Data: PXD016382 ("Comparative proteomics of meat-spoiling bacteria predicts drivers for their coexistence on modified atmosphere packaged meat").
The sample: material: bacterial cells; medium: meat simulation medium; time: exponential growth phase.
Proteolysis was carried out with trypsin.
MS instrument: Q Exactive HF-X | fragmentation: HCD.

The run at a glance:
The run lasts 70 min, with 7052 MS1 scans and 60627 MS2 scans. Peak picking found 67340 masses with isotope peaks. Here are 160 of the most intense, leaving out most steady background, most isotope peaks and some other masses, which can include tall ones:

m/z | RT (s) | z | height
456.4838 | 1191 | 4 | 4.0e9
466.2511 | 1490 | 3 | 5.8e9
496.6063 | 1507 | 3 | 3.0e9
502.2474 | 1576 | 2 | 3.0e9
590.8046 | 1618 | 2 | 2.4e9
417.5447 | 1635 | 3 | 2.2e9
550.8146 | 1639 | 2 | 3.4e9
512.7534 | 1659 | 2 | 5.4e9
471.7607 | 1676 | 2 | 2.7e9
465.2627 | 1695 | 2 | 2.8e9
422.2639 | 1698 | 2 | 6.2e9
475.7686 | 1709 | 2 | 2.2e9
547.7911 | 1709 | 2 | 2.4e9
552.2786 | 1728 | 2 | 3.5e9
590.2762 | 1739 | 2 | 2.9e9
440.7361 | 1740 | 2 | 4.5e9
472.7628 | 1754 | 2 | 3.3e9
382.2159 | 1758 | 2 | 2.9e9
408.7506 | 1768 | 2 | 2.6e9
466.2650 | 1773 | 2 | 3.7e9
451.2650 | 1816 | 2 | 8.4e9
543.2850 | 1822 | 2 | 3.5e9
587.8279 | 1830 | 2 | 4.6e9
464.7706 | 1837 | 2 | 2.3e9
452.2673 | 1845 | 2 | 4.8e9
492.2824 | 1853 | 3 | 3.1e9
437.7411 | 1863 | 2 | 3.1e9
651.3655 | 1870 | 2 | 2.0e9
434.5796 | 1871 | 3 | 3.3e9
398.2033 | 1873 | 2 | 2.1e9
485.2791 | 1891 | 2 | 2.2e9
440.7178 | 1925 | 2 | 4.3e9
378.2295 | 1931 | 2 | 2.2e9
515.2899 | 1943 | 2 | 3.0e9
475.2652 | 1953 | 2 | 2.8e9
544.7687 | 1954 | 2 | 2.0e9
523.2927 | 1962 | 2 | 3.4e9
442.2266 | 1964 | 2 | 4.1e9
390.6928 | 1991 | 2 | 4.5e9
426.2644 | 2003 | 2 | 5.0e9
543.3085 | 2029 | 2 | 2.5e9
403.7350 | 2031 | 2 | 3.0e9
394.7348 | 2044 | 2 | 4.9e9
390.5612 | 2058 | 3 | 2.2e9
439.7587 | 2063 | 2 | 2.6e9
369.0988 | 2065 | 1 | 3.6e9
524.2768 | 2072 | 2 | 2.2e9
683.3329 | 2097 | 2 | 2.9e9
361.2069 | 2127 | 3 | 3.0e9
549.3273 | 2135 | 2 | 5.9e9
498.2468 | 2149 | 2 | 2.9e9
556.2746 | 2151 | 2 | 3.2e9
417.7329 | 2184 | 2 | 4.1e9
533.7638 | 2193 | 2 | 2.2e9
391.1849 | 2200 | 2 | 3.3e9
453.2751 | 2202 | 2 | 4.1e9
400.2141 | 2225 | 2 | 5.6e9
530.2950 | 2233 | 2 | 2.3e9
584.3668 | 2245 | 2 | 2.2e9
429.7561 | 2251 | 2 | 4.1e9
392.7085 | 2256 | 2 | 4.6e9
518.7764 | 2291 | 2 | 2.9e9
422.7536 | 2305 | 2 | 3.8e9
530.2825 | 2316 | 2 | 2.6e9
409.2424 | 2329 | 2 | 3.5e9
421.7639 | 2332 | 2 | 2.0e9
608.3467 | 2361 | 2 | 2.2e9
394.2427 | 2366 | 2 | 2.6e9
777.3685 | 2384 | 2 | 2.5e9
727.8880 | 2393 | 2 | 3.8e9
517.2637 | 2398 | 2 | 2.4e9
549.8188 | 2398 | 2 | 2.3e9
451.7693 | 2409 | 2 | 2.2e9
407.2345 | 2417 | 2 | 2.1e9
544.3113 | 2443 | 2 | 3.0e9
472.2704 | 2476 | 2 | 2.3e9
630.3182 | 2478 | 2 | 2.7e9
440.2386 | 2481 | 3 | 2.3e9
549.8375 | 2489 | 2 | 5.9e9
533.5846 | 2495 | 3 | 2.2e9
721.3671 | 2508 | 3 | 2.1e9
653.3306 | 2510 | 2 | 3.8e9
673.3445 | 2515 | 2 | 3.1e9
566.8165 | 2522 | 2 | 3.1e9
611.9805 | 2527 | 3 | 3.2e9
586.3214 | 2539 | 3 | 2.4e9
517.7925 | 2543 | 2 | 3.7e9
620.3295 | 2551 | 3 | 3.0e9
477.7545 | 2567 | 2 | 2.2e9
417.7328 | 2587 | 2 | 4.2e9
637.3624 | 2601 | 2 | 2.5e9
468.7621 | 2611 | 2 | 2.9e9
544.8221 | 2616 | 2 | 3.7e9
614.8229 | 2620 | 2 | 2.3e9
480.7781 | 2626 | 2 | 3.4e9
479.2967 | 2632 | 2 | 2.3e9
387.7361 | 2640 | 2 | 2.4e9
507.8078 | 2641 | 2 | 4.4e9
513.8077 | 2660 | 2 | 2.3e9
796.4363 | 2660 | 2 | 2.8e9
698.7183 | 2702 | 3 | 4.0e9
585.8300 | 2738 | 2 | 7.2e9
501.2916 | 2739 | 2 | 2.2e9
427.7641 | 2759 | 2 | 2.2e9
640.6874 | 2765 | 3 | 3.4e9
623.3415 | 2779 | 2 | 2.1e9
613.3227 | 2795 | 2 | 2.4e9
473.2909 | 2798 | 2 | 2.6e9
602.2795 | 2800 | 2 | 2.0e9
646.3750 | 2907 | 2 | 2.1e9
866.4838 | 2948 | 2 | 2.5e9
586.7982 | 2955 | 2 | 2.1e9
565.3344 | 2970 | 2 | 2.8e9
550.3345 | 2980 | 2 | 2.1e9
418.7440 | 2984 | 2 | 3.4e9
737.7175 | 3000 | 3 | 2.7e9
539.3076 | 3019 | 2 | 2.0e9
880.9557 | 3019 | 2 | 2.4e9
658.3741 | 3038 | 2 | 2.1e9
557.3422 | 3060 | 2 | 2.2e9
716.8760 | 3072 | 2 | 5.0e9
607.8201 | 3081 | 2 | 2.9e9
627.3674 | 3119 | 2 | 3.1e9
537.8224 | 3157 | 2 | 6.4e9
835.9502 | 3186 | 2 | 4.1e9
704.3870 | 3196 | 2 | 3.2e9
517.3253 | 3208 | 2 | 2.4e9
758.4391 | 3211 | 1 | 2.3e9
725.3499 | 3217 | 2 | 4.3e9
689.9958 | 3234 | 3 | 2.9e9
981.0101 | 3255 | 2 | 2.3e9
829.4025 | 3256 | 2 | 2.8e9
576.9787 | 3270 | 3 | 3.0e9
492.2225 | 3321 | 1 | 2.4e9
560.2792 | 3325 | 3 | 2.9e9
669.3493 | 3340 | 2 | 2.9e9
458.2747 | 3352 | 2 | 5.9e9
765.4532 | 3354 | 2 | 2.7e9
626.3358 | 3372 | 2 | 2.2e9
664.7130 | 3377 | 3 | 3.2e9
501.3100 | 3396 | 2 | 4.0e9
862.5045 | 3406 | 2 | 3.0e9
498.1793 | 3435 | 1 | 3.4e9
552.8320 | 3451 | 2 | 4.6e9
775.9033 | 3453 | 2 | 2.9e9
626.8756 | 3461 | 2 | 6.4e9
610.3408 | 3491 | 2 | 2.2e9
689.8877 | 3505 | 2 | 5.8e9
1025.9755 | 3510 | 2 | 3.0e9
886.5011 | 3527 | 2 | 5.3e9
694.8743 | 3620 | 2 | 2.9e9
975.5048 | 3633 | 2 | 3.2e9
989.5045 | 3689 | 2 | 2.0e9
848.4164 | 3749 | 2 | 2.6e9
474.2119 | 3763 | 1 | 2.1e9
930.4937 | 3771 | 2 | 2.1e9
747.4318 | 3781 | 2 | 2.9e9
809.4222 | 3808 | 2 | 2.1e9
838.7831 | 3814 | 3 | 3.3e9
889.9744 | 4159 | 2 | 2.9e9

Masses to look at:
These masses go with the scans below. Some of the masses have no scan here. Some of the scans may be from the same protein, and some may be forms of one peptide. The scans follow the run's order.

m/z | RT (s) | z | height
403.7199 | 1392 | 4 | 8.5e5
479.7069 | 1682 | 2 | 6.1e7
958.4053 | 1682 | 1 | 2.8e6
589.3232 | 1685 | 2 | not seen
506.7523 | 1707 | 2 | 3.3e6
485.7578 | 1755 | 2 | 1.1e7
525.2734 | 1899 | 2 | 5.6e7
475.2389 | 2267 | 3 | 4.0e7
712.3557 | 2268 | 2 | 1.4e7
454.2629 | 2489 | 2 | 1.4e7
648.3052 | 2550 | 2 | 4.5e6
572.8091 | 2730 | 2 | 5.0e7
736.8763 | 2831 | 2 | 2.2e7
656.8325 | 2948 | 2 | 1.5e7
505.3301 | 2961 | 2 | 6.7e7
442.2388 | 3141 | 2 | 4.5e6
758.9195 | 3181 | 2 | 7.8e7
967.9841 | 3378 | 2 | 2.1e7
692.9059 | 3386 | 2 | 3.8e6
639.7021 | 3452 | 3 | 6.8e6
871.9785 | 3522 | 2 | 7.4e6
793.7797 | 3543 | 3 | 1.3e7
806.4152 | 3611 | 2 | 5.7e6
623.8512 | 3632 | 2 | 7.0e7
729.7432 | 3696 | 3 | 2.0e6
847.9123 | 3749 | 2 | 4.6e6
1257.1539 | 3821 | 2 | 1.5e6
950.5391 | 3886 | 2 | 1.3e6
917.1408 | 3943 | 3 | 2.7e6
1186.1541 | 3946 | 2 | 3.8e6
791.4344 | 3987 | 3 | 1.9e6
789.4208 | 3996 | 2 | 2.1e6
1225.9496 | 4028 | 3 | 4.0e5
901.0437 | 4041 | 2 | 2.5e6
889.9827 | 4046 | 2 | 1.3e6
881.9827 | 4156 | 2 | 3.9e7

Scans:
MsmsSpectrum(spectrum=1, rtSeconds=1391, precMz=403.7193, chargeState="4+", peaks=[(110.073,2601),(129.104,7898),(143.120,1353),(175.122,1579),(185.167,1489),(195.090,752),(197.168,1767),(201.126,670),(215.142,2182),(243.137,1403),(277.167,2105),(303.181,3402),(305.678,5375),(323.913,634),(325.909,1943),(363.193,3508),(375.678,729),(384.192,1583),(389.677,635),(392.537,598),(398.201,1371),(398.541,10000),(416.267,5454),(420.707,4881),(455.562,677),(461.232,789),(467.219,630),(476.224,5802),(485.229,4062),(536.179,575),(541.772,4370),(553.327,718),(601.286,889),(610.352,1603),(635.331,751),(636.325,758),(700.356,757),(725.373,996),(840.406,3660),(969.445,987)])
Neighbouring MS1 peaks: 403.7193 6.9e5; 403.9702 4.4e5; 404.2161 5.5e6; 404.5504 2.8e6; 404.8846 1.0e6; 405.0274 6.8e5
Top candidate: IVEDNHLSDADKKK
Confidence: 40%
Ions assigned: {"immonium H": 110.073, "a2": 185.167, "y12++": 700.356}

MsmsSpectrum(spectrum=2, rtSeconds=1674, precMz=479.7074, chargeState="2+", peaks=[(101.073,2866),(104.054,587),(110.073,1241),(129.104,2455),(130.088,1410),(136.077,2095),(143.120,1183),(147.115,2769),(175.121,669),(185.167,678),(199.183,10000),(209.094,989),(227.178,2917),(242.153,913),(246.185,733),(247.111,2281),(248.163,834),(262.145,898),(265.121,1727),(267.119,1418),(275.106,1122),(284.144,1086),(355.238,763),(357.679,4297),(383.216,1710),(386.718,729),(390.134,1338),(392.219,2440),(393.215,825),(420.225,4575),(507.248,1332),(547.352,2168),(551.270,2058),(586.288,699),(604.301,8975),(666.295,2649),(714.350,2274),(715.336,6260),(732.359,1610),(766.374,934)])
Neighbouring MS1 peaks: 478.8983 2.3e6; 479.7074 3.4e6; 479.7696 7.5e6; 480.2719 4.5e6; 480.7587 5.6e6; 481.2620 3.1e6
Top candidate: EYDMGTSR
Confidence: 98%
Ions assigned: {"immonium M": 104.054, "immonium Y": 136.077, "y1": 175.121, "a2": 265.121, "b2-H2O": 275.106, "b3-H2O": 390.134, "y4": 420.225, "y5": 551.270, "y6": 666.295}

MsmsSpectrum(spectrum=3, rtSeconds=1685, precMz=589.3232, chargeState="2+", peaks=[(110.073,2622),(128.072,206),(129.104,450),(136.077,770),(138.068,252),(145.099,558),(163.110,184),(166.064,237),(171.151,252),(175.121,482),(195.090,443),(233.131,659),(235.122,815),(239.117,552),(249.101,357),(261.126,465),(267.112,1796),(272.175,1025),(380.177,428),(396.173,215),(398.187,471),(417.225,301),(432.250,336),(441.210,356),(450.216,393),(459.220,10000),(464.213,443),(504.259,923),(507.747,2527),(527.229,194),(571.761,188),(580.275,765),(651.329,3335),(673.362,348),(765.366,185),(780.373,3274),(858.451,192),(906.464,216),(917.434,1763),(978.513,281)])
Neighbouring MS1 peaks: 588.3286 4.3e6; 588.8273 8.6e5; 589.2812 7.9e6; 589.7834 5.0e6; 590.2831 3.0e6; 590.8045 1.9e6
Top candidate: KTVYTPTDPR
Confidence: 60%
Ions assigned: {"immonium Y": 136.077, "y1": 175.121, "y2": 272.175, "b6-NH3": 673.362, "b8": 906.464}

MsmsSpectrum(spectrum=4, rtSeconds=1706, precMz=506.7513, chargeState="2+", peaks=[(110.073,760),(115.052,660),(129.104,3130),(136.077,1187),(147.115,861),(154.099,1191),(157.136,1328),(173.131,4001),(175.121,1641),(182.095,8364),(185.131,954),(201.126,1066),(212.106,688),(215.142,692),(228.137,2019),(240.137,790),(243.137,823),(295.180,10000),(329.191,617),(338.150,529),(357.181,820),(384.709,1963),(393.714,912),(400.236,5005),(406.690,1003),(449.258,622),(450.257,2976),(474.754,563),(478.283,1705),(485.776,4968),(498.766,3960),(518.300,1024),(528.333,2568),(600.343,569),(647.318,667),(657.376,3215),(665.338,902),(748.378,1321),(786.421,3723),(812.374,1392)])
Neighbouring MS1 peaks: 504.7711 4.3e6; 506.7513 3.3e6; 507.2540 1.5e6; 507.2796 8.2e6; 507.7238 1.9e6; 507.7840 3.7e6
Top candidate: SLM[Oxidation]M[Oxidation]GLSNK
Confidence: 90%
Ions assigned: {"y1-H2O": 129.104, "y1": 147.115, "a2": 173.131, "b2": 201.126, "y7++": 406.690, "precursor-CH4SO++": 474.754, "y5": 518.300, "y6": 665.338, "y7-CH4SO": 748.378, "y7": 812.374}

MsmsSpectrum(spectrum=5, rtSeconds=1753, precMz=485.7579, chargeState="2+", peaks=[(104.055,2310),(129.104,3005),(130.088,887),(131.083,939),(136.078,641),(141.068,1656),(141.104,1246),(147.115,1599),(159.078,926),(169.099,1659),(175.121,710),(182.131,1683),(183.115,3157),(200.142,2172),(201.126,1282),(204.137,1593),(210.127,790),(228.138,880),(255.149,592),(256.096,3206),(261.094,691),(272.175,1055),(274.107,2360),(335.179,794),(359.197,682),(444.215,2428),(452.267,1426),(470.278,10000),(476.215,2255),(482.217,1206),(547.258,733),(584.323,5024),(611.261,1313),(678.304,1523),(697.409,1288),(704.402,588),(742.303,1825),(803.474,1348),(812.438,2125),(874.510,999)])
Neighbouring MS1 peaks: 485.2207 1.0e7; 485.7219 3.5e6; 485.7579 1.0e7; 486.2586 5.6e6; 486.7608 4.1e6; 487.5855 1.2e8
Top candidate: GTDLNPTPR
Confidence: 99%
Ions assigned: {"a2": 131.083, "b2-H2O": 141.068, "b2": 159.078, "y1": 175.121, "int LN-CO": 200.142, "int LN": 228.138, "y2-NH3": 255.149, "b3-H2O": 256.096, "y2": 272.175, "b3": 274.107, "int TDLN": 444.215, "y4-H2O": 452.267, "y4": 470.278, "y5": 584.323, "y6": 697.409, "y7": 812.438}

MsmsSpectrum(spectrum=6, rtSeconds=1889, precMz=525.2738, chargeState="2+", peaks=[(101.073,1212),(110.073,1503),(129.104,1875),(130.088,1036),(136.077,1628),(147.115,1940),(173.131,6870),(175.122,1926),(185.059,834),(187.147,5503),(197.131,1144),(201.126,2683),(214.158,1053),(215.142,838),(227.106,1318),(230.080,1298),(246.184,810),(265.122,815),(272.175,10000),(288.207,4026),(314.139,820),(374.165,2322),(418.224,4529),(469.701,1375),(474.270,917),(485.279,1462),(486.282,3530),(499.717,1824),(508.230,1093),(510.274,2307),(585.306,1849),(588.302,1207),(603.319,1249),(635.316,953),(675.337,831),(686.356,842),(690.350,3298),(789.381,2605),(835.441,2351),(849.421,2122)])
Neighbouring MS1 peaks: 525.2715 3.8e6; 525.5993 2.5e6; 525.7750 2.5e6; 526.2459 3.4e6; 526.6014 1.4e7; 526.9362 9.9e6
Top candidate: TVYTPTDPR
Confidence: 99%
Ions assigned: {"immonium Y": 136.077, "a2": 173.131, "y1": 175.122, "b2": 201.126, "y2": 272.175, "int PTD": 314.139, "y5": 585.306, "y6": 686.356, "y7": 849.421}

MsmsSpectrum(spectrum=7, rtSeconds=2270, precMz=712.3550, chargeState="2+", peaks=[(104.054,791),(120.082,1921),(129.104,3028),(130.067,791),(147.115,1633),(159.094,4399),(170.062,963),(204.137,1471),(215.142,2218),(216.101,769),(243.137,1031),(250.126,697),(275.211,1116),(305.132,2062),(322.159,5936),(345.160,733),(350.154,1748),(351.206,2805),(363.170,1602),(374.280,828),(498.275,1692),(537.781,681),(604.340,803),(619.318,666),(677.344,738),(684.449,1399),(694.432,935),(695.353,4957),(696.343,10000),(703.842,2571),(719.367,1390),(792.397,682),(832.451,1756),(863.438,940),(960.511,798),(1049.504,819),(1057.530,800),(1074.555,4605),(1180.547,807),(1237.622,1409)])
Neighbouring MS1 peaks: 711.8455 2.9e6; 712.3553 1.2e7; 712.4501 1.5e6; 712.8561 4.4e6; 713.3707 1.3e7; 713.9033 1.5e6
Top candidate: WYNQLDDDVKK
Confidence: 99%
Ions assigned: {"y1-H2O": 129.104, "y1": 147.115, "immonium W": 159.094, "y2": 275.211, "a2": 322.159, "b2": 350.154, "y3": 374.280, "y9++": 537.781, "y5": 604.340, "y10++": 619.318, "precursor-NH3++": 703.842, "y6": 719.367, "y7": 832.451, "y8": 960.511, "y9-NH3": 1057.530, "y9": 1074.555, "y10": 1237.622}

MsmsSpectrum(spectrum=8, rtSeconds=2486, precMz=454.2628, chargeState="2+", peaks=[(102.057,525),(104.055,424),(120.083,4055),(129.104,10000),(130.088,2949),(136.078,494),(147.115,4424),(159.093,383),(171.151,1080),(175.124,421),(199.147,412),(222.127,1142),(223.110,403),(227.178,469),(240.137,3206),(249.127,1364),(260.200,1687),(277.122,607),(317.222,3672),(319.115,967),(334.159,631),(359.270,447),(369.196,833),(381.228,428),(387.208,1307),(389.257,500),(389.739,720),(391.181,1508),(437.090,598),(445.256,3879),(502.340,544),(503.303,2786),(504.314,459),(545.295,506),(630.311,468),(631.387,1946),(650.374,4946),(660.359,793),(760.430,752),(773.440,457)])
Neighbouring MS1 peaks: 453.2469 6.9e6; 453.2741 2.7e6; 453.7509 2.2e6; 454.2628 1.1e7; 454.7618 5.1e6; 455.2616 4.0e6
Top candidate: EKFWGLK
Confidence: 99%
Ions assigned: {"a1": 102.057, "immonium F": 120.083, "y1-H2O": 129.104, "y1-NH3": 130.088, "y1": 147.115, "immonium W": 159.093, "b2-H2O": 240.137, "y2": 260.200, "y3": 317.222, "int FW": 334.159, "y6-NH3++": 381.228, "b3-H2O": 387.208, "y6++": 389.739, "int FWG": 391.181, "precursor-H2O++": 445.256, "y4": 503.303, "b5-H2O": 630.311, "y5": 650.374}

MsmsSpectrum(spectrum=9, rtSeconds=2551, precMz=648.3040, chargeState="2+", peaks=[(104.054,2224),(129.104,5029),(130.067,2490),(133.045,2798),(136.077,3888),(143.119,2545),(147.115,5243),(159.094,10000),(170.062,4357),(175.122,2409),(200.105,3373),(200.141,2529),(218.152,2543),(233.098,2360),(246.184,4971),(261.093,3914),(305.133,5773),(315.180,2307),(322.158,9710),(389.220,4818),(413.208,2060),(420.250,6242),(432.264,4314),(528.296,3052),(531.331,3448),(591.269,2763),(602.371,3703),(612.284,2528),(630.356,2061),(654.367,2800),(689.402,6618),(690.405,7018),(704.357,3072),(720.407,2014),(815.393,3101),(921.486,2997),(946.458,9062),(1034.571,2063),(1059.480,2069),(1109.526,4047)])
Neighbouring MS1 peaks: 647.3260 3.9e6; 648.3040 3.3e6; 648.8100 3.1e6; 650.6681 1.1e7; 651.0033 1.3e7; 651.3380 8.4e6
Against scan 7, this peptide measures about 128.10 Da lighter. The peaks in common include that scan's y1. Shifted by that mass: scan 7's y3 to 246.184 (y2 here), y6 to 591.269 (y5 here), y7 to 704.357 (y6 here), y9 to 946.458 (y8 here), y10 to 1109.526 (y9 here).
Top candidate: WYNQLDDDVK
Confidence: 90%
Ions assigned: {"y1-H2O": 129.104, "immonium Y": 136.077, "y1": 147.115, "immonium W": 159.094, "y2": 246.184, "a2": 322.158, "y5": 591.269, "y6": 704.357, "y7-NH3": 815.393, "y8": 946.458, "y9": 1109.526}

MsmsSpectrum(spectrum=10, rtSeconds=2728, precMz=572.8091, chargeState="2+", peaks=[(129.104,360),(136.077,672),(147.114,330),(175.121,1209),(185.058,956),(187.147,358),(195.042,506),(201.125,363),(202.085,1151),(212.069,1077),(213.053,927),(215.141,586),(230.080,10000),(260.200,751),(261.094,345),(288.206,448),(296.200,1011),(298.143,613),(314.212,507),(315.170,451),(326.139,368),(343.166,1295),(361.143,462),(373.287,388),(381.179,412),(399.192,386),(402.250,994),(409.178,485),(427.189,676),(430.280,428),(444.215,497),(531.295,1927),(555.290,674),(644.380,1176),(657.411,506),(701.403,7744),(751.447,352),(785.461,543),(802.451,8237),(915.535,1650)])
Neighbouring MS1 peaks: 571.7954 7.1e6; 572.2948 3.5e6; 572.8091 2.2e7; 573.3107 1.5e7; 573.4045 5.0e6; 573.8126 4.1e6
Top candidate: DNLTGLENIR
Confidence: 99%
Ions assigned: {"y1": 175.121, "int LT-CO": 187.147, "a2": 202.085, "b2-H2O": 212.069, "b2-NH3": 213.053, "int LT": 215.141, "b2": 230.080, "y2": 288.206, "a3": 315.170, "b3-NH3": 326.139, "b3": 343.166, "y3": 402.250, "b4-NH3": 427.189, "b4": 444.215, "y4": 531.295, "y5": 644.380, "y6": 701.403, "y7": 802.451, "y8": 915.535}

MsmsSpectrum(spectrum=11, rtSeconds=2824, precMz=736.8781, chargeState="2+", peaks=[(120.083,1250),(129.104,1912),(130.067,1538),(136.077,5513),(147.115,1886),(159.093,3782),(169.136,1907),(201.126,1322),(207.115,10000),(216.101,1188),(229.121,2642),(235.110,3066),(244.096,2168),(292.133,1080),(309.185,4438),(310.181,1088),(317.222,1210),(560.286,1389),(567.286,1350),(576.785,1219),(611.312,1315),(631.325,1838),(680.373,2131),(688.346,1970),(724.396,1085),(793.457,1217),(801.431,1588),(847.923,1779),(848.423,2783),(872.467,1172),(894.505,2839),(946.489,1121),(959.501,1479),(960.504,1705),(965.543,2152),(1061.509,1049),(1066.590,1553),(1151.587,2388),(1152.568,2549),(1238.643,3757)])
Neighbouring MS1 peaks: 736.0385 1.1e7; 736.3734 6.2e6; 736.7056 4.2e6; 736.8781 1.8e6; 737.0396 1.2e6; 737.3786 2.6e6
Top candidate: AYGDTATILQEYK
Confidence: 99%
Ions assigned: {"y1-H2O": 129.104, "immonium Y": 136.077, "y1": 147.115, "a2": 207.115, "b2": 235.110, "b3": 292.133, "y2": 310.181, "y4": 567.286, "y11-NH3++": 611.312, "y5": 680.373, "y6": 793.457, "y7": 894.505, "y8": 965.543, "y9": 1066.590, "y11": 1238.643}

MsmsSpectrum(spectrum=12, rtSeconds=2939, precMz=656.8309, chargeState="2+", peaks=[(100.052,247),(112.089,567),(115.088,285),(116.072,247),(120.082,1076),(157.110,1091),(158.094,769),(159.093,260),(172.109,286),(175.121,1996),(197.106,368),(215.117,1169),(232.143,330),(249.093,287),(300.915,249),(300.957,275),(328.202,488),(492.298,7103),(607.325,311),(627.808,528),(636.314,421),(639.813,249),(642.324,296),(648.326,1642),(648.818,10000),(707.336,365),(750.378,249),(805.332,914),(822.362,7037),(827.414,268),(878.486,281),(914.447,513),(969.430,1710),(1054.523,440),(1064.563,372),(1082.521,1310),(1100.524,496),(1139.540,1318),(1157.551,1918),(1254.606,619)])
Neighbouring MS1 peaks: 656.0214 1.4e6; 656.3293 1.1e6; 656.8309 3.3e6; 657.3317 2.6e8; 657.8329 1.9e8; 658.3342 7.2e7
Top candidate: TM[Oxidation]WIQYGELR
Confidence: 45%
Alternatives: SGGGGRSKGGSSYR - 15%
Different peptides fit this precursor.
Ions assigned (first sequence): {"y1-NH3": 158.094, "immonium W": 159.093, "y1": 175.121, "b2": 249.093, "b6-NH3": 822.362, "y7": 878.486, "y8": 1064.563}

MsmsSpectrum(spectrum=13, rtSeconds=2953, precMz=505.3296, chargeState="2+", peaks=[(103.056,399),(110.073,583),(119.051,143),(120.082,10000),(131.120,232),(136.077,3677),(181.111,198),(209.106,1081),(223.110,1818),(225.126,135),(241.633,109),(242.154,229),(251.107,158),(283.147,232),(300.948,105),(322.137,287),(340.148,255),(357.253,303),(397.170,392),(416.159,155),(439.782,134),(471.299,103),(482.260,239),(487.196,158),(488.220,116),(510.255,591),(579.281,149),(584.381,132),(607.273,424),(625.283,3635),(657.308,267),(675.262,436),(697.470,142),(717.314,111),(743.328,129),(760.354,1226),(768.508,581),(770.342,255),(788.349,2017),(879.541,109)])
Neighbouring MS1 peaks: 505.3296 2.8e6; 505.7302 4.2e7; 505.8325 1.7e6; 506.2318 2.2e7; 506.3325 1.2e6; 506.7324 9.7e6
Top candidate: IQAILNPLK
Confidence: 90%
Ions assigned: {"b2-NH3": 225.126, "b2": 242.154, "y3": 357.253, "y4": 471.299, "y5": 584.381, "y6": 697.470, "y7": 768.508, "y8-NH3": 879.541}
Probable co-eluting peptide: HAMGIDYFG, 2+, precursor 505.73. Ions: b2 209.106, y2 223.110, b3 340.148, b4 397.170, b5 510.255, b6 625.283, b7 788.349

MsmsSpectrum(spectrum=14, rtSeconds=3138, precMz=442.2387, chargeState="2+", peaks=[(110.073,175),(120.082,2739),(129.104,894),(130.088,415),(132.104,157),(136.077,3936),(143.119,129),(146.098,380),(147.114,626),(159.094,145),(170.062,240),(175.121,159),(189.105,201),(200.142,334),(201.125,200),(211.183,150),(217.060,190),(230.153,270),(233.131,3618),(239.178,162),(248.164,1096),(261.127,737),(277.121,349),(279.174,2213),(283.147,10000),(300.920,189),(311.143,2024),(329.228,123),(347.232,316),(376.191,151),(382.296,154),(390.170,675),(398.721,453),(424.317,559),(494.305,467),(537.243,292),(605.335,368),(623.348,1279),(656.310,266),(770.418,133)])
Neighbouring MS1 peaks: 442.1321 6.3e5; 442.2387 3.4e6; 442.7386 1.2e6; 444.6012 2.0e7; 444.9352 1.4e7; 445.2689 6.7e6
Top candidate: [Acetyl]-M[Oxidation]SIFLSK
Confidence: 30%
Ions assigned: {"immonium F": 120.082, "y1-H2O": 129.104, "y1-NH3": 130.088, "y1": 147.114, "y3": 347.232, "b3": 390.170, "y4": 494.305, "b4": 537.243}

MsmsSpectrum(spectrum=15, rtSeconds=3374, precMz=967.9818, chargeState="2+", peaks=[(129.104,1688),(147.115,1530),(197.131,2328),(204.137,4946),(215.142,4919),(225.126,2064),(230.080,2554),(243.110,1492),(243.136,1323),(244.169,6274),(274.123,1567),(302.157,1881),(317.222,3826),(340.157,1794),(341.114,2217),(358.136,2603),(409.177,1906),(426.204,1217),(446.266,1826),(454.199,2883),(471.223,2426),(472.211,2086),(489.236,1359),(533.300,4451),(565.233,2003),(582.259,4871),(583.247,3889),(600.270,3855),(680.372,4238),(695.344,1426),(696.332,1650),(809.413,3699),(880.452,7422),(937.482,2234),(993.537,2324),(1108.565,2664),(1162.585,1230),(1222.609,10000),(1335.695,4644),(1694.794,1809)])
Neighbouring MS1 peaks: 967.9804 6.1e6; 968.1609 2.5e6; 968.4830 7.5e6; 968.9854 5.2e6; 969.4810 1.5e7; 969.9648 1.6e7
Top candidate: EIDNQINDIAEFSELGK
Confidence: 99%
Ions assigned: {"y1-H2O": 129.104, "y1": 147.115, "y2": 204.137, "a2": 215.142, "b2-H2O": 225.126, "int DN": 230.080, "int NQ": 243.110, "b2": 243.136, "y3": 317.222, "b3-H2O": 340.157, "y4": 446.266, "b4-H2O": 454.199, "int IDNQ": 471.223, "b4": 472.211, "y5": 533.300, "b5-H2O": 582.259, "b5-NH3": 583.247, "b5": 600.270, "y6": 680.372, "b6-H2O": 695.344, "b6-NH3": 696.332, "y7": 809.413, "y8": 880.452, "y9": 993.537, "y10": 1108.565, "y11": 1222.609, "y12": 1335.695}

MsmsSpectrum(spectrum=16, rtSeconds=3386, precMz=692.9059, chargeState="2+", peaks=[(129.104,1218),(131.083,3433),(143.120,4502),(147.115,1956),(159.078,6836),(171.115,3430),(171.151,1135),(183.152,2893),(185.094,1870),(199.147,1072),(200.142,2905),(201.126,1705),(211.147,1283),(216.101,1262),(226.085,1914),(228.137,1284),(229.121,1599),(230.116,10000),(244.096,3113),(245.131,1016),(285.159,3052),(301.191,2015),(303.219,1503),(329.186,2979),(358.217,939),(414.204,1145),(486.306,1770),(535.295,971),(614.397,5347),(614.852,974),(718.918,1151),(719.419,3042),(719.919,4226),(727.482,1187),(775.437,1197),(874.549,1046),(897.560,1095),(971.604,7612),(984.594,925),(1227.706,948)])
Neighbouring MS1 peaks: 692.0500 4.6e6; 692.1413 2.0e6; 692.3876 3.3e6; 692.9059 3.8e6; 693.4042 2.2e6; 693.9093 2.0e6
Top candidate: GLNEPFLPVSIAK
Confidence: 99%
Ions assigned: {"y1-H2O": 129.104, "a2": 143.120, "y1": 147.115, "b2": 171.115, "y2-H2O": 200.142, "y2-NH3": 201.126, "b3": 285.159, "int PFL": 358.217, "b4": 414.204, "y9++": 486.306, "y6": 614.397, "y7": 727.482, "y8": 874.549, "y9": 971.604}

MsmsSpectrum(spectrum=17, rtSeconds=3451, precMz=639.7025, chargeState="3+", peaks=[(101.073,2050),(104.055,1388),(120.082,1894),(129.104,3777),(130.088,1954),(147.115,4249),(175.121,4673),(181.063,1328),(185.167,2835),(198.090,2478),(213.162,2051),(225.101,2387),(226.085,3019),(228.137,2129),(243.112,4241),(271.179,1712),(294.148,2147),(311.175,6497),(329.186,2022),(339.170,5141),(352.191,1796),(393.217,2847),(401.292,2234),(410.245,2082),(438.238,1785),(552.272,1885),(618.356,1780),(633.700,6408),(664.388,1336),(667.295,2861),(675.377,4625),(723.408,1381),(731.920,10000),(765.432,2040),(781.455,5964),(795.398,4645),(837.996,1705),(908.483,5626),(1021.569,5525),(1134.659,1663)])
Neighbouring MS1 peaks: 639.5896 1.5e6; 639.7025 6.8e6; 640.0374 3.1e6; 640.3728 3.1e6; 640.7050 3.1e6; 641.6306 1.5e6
Top candidate: QNIVLNTLLLKDEFEK
Confidence: 99%
Ions assigned: {"a1": 101.073, "immonium F": 120.082, "y1-H2O": 129.104, "y1-NH3": 130.088, "y1": 147.115, "int IV-CO": 185.167, "int IV": 213.162, "b2-H2O": 225.101, "b2-NH3": 226.085, "int NI": 228.137, "b2": 243.112, "int LNT-H2O": 311.175, "int LNT": 329.186, "b3-NH3": 339.170, "b4-NH3": 438.238, "y4": 552.272, "y10++": 618.356, "precursor-H2O+++": 633.700, "b6-H2O": 664.388, "y5": 667.295, "y11++": 675.377, "y12-NH3++": 723.408, "y12++": 731.920, "b7-H2O": 765.432, "y13++": 781.455, "y6": 795.398, "y14++": 837.996, "y7": 908.483, "y8": 1021.569, "y9": 1134.659}

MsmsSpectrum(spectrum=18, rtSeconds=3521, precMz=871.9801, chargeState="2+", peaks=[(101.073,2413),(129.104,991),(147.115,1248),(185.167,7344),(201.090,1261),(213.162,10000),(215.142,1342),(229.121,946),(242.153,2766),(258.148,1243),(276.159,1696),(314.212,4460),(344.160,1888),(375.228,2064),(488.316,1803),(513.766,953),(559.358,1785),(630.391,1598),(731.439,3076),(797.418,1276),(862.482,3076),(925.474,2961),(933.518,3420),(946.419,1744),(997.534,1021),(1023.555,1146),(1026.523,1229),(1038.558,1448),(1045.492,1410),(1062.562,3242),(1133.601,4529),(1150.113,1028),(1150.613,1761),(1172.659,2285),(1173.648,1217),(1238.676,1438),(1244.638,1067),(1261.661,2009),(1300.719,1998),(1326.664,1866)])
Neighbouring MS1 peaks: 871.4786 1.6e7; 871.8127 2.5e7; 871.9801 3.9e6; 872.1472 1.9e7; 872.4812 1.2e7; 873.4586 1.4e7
Top candidate: VVGDKLVDENGEIVEK
Confidence: 80%
Ions assigned: {"y1-H2O": 129.104, "y1": 147.115, "y2-H2O": 258.148, "y2": 276.159, "y3": 375.228, "y4": 488.316, "y11": 1244.638}

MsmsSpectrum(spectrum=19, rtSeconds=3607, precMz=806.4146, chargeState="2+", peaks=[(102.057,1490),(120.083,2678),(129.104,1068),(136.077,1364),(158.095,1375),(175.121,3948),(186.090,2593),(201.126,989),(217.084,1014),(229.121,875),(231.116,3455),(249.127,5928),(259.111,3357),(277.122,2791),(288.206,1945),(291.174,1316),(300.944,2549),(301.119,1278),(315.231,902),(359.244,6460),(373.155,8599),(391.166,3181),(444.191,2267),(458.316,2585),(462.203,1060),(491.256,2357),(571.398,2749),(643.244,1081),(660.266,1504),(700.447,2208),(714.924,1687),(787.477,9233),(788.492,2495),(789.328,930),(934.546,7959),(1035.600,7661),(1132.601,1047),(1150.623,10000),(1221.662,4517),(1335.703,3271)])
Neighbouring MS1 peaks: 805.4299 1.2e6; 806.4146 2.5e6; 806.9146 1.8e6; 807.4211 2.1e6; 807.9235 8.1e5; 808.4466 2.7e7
Top candidate: EFNADTFSELVAIR
Confidence: 99%
Ions assigned: {"a1": 102.057, "immonium F": 120.083, "y1-NH3": 158.095, "y1": 175.121, "int NA": 186.090, "int DT": 217.084, "a2": 249.127, "b2-H2O": 259.111, "b2": 277.122, "y2": 288.206, "int NAD": 301.119, "y3": 359.244, "b3-H2O": 373.155, "b3": 391.166, "b4-H2O": 444.191, "y4": 458.316, "b4": 462.203, "y5": 571.398, "b6-H2O": 660.266, "y6": 700.447, "y7": 787.477, "y8": 934.546, "y9": 1035.600, "y10": 1150.623, "y11": 1221.662, "y12": 1335.703}

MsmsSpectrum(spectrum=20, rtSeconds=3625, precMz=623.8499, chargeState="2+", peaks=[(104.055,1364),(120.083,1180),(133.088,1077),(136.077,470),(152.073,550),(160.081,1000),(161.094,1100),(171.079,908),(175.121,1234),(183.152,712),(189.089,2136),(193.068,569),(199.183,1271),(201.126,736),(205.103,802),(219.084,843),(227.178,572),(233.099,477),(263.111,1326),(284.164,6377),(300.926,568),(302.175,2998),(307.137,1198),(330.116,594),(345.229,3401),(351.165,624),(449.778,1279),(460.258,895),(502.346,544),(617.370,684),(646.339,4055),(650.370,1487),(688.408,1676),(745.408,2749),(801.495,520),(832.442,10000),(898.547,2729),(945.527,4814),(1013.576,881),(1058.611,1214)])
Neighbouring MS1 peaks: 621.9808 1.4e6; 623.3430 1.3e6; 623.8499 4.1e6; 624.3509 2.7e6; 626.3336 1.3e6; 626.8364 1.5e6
Top candidate: TSLLSVWDGLR
Confidence: 99%
Ions assigned: {"a2": 161.094, "b2-H2O": 171.079, "y1": 175.121, "b2": 189.089, "int LL-CO": 199.183, "int SL": 201.126, "int LL": 227.178, "b3-H2O": 284.164, "b3": 302.175, "y3": 345.229, "y4": 460.258, "y5": 646.339, "y6": 745.408, "y7": 832.442, "y8": 945.527, "y9": 1058.611}

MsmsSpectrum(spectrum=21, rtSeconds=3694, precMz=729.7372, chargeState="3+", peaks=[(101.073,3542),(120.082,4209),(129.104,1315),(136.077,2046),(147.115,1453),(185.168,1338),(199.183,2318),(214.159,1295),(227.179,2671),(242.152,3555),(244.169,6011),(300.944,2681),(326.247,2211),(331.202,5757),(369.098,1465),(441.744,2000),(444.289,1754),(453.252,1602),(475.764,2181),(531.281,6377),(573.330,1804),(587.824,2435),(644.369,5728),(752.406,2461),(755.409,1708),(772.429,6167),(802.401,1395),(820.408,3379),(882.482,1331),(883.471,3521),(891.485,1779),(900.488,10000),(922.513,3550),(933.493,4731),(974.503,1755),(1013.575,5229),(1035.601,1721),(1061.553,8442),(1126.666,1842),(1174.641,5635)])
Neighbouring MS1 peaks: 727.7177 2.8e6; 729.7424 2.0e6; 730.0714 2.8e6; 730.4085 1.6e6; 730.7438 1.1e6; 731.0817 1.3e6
Top candidate: FGYTHTLIQIIQQAELSPK
Confidence: 90%
Ions assigned: {"immonium Q": 101.073, "immonium F": 120.082, "y1-H2O": 129.104, "immonium Y": 136.077, "y1": 147.115, "int LI-CO": 199.183, "int IQ-CO": 214.159, "int LI": 227.179, "int IQ": 242.152, "y2": 244.169, "y3": 331.202, "y8-H2O++": 441.744, "y4": 444.289, "int THTL": 453.252, "b9++": 531.281, "y5": 573.330, "b10++": 587.824, "y6": 644.369, "y7-NH3": 755.409, "y7": 772.429, "b7-H2O": 802.401, "b7": 820.408, "y8-H2O": 882.482, "y8": 900.488, "b8": 933.493, "y9": 1013.575, "b9": 1061.553, "y10": 1126.666, "b10": 1174.641}

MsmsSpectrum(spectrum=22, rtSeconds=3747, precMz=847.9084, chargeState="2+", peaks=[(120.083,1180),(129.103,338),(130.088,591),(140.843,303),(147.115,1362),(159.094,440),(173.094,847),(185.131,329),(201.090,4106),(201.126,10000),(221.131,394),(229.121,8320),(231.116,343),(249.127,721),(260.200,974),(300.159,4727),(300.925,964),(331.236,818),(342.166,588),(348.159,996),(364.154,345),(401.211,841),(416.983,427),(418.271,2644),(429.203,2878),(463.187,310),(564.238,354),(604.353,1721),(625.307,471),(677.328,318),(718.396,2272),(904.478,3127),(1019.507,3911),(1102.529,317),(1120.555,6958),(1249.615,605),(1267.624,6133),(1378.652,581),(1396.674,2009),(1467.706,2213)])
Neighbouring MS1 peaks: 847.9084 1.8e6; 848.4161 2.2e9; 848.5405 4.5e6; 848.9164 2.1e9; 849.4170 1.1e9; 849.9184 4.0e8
Top candidate: unknown

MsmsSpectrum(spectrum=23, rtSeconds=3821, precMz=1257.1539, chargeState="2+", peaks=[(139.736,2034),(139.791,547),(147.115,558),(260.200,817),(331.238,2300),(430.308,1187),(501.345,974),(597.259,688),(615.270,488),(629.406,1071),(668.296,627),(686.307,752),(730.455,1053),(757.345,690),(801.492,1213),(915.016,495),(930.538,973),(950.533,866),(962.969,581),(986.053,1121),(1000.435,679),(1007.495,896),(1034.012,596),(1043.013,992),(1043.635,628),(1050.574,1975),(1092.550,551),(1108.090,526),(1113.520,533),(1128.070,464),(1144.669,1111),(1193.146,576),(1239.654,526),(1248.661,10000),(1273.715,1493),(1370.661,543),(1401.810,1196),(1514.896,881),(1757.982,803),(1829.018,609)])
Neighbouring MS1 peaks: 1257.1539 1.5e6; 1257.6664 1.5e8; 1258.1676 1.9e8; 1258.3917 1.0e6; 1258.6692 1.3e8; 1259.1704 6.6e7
Top candidate: no peptide assigned

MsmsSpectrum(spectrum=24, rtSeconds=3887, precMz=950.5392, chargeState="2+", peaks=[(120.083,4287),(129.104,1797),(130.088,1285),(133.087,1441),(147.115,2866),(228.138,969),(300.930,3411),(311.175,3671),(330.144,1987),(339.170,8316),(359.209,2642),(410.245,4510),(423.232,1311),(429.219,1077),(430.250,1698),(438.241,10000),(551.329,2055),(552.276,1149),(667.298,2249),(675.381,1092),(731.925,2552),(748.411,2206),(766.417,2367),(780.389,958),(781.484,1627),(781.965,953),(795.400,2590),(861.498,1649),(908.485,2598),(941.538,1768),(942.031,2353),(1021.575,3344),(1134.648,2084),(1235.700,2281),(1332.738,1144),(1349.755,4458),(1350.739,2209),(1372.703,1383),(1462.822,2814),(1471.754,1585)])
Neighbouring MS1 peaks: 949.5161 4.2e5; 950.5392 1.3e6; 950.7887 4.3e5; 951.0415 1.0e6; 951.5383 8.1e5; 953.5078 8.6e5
Relative to scan 17, this peptide measures about 17.02 Da lighter. Recurring here: scan 17's y4, y5, y6, y7, y8, y9, y11++ and y12++.
Top candidate: [Gln->pyro-Glu]-QNIVLNTLLLKDEFEK
Confidence: 99%
Ions assigned: {"immonium F": 120.083, "y1-H2O": 129.104, "y1-NH3": 130.088, "y1": 147.115, "int NI": 228.138, "a3": 311.175, "b3": 339.170, "a4": 410.245, "y3": 423.232, "b4": 438.241, "b5": 551.329, "y4": 552.276, "y5": 667.298, "y11++": 675.381, "y12++": 731.925, "b7-H2O": 748.411, "b7": 766.417, "y6": 795.400, "b8-H2O": 861.498, "y7": 908.485, "precursor-H2O++": 941.538, "precursor-NH3++": 942.031, "y8": 1021.575, "y9": 1134.648, "y10": 1235.700, "y11-NH3": 1332.738, "y11": 1349.755, "y12": 1462.822}

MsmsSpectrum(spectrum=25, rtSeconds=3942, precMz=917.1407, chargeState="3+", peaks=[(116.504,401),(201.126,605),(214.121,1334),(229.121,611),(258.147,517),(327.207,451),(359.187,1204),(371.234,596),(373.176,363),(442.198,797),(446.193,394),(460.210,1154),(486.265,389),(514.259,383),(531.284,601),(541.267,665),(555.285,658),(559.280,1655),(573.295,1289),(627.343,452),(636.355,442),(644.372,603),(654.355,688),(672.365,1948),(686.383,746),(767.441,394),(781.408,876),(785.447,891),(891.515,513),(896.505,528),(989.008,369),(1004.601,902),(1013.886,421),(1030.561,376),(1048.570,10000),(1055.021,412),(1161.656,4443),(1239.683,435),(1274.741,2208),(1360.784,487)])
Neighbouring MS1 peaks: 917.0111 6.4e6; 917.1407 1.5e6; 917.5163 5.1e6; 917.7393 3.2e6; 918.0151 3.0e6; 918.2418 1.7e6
Top candidate: VNIAELMGADSMLYTEIGTHELIAR picked at isotope +2
Confidence: 60%
Ions assigned: {"b2": 214.121, "b3": 327.207, "y8": 896.505, "y18++": 989.008, "y11": 1239.683}

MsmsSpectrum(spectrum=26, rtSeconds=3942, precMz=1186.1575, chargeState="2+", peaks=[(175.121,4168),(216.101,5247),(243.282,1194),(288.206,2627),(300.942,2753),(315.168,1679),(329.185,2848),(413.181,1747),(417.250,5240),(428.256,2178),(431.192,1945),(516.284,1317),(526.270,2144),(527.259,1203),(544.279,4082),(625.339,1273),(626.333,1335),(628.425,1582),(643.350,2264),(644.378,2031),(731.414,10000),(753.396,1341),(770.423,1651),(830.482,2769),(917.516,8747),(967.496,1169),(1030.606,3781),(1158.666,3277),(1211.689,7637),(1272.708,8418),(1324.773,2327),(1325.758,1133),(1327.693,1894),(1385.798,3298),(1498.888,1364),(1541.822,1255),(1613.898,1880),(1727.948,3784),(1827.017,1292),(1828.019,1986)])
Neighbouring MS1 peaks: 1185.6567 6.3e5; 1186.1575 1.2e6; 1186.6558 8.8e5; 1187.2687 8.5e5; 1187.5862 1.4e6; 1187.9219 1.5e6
Top candidate: SQSQLVNDLINQLSVSNIEIR picked at isotope +1
Confidence: 99%
Ions assigned: {"y1": 175.121, "b2": 216.101, "y2": 288.206, "int SNI": 315.168, "int SQL": 329.185, "b4-H2O": 413.181, "y3": 417.250, "int SQLV": 428.256, "b4": 431.192, "a5": 516.284, "b5-H2O": 526.270, "b5": 544.279, "b6-H2O": 625.339, "b6": 643.350, "y5": 644.378, "y6": 731.414, "y7": 830.482, "y8": 917.516, "b9-H2O": 967.496, "y9": 1030.606, "y10": 1158.666, "y11": 1272.708, "y12": 1385.798, "y13": 1498.888, "y14": 1613.898, "y15": 1727.948, "y16": 1827.017, "y16 iso1": 1828.019}

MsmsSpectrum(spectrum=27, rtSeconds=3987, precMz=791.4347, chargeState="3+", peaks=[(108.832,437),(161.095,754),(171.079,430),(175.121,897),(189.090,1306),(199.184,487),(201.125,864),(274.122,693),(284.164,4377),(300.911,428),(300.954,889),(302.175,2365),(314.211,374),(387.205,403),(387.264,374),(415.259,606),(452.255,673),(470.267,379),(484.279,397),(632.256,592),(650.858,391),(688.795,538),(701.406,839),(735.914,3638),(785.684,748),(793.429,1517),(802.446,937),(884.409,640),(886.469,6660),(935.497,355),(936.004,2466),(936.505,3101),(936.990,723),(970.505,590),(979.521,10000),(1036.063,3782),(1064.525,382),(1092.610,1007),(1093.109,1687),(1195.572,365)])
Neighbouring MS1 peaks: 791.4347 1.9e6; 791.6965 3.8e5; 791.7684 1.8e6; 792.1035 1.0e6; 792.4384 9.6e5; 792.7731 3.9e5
Relative to scan 20, this peptide measures about 1125.60 Da heavier. Shared peaks include that scan's b2, b3 and y1.
Top candidate: TSLLSVWDGLRDNLTGLENIR
Confidence: 99%
Ions assigned: {"a2": 161.095, "b2-H2O": 171.079, "y1": 175.121, "b2": 189.090, "int SL": 201.125, "b3-H2O": 284.164, "b3": 302.175, "int SLL": 314.211, "a4": 387.264, "b4": 415.259, "int LENI": 470.267, "b5-H2O": 484.279, "y11++": 650.858, "y6": 701.406, "y13++": 735.914, "y14++": 793.429, "y7": 802.446, "y15++": 886.469, "y16++": 936.004, "y16++ iso1": 936.505, "y17++": 979.521, "y18++": 1036.063, "y19++": 1092.610, "y19++ iso1": 1093.109}

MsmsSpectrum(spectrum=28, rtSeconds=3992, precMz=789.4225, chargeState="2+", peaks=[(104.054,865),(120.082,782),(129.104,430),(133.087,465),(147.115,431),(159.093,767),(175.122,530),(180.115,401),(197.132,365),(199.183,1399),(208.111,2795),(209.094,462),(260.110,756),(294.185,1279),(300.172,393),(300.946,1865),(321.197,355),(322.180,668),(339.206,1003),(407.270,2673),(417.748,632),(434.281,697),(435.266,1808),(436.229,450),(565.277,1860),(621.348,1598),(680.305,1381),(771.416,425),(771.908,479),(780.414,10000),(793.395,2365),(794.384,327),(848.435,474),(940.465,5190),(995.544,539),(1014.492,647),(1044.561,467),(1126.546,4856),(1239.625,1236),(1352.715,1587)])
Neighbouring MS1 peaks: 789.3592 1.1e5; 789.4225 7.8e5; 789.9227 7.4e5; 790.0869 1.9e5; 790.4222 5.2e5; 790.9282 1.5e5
Top candidate: QPIIWFLDEFNR
Confidence: 99%
Ions assigned: {"immonium F": 120.082, "immonium W": 159.093, "y1": 175.122, "b2-H2O": 208.111, "b2-NH3": 209.094, "int IW": 300.172, "b3-H2O": 321.197, "b3-NH3": 322.180, "b3": 339.206, "b4-H2O": 434.281, "b4-NH3": 435.266, "y3": 436.229, "y4": 565.277, "b5-NH3": 621.348, "y5": 680.305, "precursor-H2O++": 780.414, "y6": 793.395, "y7": 940.465, "b8-H2O": 995.544, "y8": 1126.546, "y9": 1239.625, "y10": 1352.715}

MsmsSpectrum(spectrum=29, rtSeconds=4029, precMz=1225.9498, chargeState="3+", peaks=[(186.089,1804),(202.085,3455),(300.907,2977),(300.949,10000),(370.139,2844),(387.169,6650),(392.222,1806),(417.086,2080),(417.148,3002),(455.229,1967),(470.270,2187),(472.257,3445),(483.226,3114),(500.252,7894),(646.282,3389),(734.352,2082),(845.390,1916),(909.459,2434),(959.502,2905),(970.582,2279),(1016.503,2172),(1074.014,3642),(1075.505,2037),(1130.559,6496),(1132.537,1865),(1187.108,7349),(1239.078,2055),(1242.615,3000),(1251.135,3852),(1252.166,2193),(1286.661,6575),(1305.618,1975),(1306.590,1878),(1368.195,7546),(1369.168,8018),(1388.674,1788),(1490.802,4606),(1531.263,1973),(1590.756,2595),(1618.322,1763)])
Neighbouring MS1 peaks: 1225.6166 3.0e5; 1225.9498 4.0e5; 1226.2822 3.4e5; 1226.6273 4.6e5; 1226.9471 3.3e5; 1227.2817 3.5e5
Top candidate: no reliable match

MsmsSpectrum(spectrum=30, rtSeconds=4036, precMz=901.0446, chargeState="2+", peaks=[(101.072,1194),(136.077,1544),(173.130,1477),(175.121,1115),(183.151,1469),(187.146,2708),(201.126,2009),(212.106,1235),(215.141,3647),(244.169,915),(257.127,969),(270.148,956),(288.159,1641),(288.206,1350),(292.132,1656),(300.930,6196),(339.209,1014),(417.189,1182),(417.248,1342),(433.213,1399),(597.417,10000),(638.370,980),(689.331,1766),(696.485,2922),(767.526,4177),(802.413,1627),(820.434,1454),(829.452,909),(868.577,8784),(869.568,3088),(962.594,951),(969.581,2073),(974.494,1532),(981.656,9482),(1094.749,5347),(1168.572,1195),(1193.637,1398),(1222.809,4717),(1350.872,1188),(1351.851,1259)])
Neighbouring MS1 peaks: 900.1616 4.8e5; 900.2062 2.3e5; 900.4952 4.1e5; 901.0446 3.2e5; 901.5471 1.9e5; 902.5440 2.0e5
Top candidate: SLSYQQLLTAVPLVLR
Confidence: 99%
Ions assigned: {"immonium Q": 101.072, "immonium Y": 136.077, "a2": 173.130, "y1": 175.121, "int LT-CO": 187.146, "b2": 201.126, "int LT": 215.141, "int QQ": 257.127, "b3-H2O": 270.148, "b3": 288.159, "y2": 288.206, "int YQ": 292.132, "b4-H2O": 433.213, "y5": 597.417, "b6-H2O": 689.331, "y6": 696.485, "y7": 767.526, "b7-H2O": 802.413, "b7": 820.434, "y8": 868.577, "y9": 981.656, "y10": 1094.749, "y11": 1222.809, "y12": 1350.872}

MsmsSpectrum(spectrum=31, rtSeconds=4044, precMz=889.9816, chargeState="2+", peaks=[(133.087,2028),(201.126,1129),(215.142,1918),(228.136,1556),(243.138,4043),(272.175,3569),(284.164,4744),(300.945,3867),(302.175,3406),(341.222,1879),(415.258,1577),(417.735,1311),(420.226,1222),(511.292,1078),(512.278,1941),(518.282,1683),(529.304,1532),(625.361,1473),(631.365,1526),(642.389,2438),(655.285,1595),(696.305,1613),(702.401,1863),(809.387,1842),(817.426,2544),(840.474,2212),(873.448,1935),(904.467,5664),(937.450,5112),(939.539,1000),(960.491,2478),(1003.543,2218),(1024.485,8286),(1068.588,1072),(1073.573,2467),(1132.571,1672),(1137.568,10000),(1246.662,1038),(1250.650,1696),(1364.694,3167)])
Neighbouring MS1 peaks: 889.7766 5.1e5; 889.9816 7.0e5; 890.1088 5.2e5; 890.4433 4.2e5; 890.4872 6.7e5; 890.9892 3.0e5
Top candidate: STLLNILSGALM[Oxidation]ETSGR
Confidence: 99%
Ions assigned: {"int LS": 201.126, "int TL": 215.142, "int LN": 228.136, "b3-H2O": 284.164, "b3": 302.175, "int LLN": 341.222, "b4": 415.258, "y4": 420.226, "b5-H2O": 511.292, "b5-NH3": 512.278, "b5": 529.304, "b6-NH3": 625.361, "b6": 642.389, "y6": 696.305, "y7": 809.387, "y9-CH4SO": 873.448, "y9": 937.450, "y10-CH4SO": 960.491, "y10": 1024.485, "y11-CH4SO": 1073.573, "y11": 1137.568, "y12": 1250.650, "y13": 1364.694}

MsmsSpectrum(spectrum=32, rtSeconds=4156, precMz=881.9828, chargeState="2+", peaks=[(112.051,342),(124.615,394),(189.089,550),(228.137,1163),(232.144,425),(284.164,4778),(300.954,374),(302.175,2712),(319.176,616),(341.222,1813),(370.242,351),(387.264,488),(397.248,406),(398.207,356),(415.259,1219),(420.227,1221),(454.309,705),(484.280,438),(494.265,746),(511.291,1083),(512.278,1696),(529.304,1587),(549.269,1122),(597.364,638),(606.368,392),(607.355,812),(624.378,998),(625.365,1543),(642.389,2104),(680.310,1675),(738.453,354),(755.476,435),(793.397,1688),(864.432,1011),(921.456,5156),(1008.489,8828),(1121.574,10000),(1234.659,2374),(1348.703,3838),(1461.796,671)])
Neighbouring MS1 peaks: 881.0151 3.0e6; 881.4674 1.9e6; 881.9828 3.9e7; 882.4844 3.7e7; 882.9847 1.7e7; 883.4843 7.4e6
Relative to scan 31, this peptide measures about 16.00 Da lighter. Recurring here: that scan's b3, b4, b5, b6 and y4. Shifted by that mass: scan 31's y6 to 680.310, y7 to 793.397, y9 to 921.456, y10 to 1008.489, y11 to 1121.574.
Top candidate: STLLNILSGALMETSGR
Confidence: 99%
Ions assigned: {"b2": 189.089, "int LN": 228.137, "y2": 232.144, "b3-H2O": 284.164, "b3": 302.175, "y3": 319.176, "int LLN": 341.222, "a4": 387.264, "b4-H2O": 397.248, "b4": 415.259, "y4": 420.227, "int LLNI": 454.309, "b5-H2O": 511.291, "b5-NH3": 512.278, "b5": 529.304, "y5": 549.269, "b6-H2O": 624.378, "b6-NH3": 625.365, "b6": 642.389, "y6": 680.310, "b7-NH3": 738.453, "b7": 755.476, "y7": 793.397, "y8": 864.432, "y9": 921.456, "y10": 1008.489, "y11": 1121.574, "y12": 1234.659, "y13": 1348.703, "y14": 1461.796}

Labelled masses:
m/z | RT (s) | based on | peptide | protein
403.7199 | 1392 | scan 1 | IVEDNHLSDADKKK (only a guess) | ABC transporter ATP-binding protein (A0ABS7V236), if the peptide is right
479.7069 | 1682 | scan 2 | EYDMGTSR | ABC transporter ATP-binding protein (A0ABS7V236)
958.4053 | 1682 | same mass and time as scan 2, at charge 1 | EYDMGTSR | ABC transporter ATP-binding protein (A0ABS7V236)
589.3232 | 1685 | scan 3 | KTVYTPTDPR (uncertain) | ABC transporter ATP-binding protein (A0ABS7V236), if the peptide is right
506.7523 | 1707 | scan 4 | SLM[Oxidation]M[Oxidation]GLSNK | ABC transporter ATP-binding protein (A0ABS7V236)
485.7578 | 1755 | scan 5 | GTDLNPTPR | ATP-binding protein (A0AB35FXW3)
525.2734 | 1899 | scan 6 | TVYTPTDPR | ABC transporter ATP-binding protein (A0ABS7V236)
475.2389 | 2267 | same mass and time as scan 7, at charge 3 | WYNQLDDDVKK | ABC transporter ATP-binding protein (A0ABS7V236)
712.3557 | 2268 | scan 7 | WYNQLDDDVKK | ABC transporter ATP-binding protein (A0ABS7V236)
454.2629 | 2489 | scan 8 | EKFWGLK | ABC transporter ATP-binding protein (A0ABS7V236)
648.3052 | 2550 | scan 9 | WYNQLDDDVK | ABC transporter ATP-binding protein (A0ABS7V236)
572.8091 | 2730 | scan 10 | DNLTGLENIR | ABC transporter ATP-binding protein (A0ABS7V236)
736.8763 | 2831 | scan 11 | AYGDTATILQEYK | ABC transporter ATP-binding protein (A0ABS7V236)
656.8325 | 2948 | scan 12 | TM[Oxidation]WIQYGELR (only a guess) | ABC transporter ATP-binding protein (A0ABS7V236), if the peptide is right
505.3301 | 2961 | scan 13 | IQAILNPLK | ABC transporter ATP-binding protein (A0ABS7V236)
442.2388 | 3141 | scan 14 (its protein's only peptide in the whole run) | [Acetyl]-M[Oxidation]SIFLSK (only a guess) | Helix-turn-helix domain-containing protein (A0AAW8REG7), if the peptide is right (rests on one peptide)
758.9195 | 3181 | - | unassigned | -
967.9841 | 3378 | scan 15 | EIDNQINDIAEFSELGK | ABC transporter ATP-binding protein (A0ABS7V236)
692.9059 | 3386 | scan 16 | GLNEPFLPVSIAK | ABC transporter ATP-binding protein (A0ABS7V236)
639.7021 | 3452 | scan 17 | QNIVLNTLLLKDEFEK | Epimerase (A0AB35FYQ8)
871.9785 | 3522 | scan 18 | VVGDKLVDENGEIVEK (uncertain) | -
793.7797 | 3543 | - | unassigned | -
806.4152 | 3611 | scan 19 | EFNADTFSELVAIR | a variant or close relative of Epimerase (A0AB35FYQ8)
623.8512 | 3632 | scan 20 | TSLLSVWDGLR | ABC transporter ATP-binding protein (A0ABS7V236)
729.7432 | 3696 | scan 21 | FGYTHTLIQIIQQAELSPK | ATP-binding protein (A0AB35FXW3)
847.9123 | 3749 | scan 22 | unassigned | -
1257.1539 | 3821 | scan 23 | unassigned | -
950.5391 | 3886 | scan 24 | [Gln->pyro-Glu]-QNIVLNTLLLKDEFEK | Epimerase (A0AB35FYQ8)
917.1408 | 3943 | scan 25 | VNIAELMGADSMLYTEIGTHELIAR picked at isotope +2 (uncertain) | ugpC, if the peptide is right
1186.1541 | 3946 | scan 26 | SQSQLVNDLINQLSVSNIEIR picked at isotope +1 | Epimerase (A0AB35FYQ8)
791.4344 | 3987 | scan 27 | TSLLSVWDGLRDNLTGLENIR | ABC transporter ATP-binding protein (A0ABS7V236)
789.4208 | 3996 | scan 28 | QPIIWFLDEFNR | ATP-binding protein (A0AB35FXW3)
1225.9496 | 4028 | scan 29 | unassigned | -
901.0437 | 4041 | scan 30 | SLSYQQLLTAVPLVLR | ATP-binding protein (A0AB35FXW3)
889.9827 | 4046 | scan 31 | STLLNILSGALM[Oxidation]ETSGR | ABC transporter ATP-binding protein (A0ABS7V236)
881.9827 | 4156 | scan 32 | STLLNILSGALMETSGR | ABC transporter ATP-binding protein (A0ABS7V236)

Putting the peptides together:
- Scans 2, 4, 6, 7, 8, 9, 10, 11, 13, 15, 16, 20, 27, 31 and 32: 14 peptides of ABC transporter ATP-binding protein (KIJ07_03200, A0ABS7V236). These scans cover residues 8-29, 54-61, 65-73, 77-83, 106-122, 129-149, 152-177, 265-277 and 282-292 of its 365 residues. Scans 1, 3 and 12 may belong here too.
- Scans 5, 21, 28 and 30: 4 peptides of ATP-binding protein (KII88_02285, A0AB35FXW3). These scans cover residues 2-17, 86-116 and 223-231 of its 384 residues.
- Scans 17, 19, 24 and 26: 3 peptides of Epimerase (KII88_04610, A0AB35FYQ8) or of its close relatives.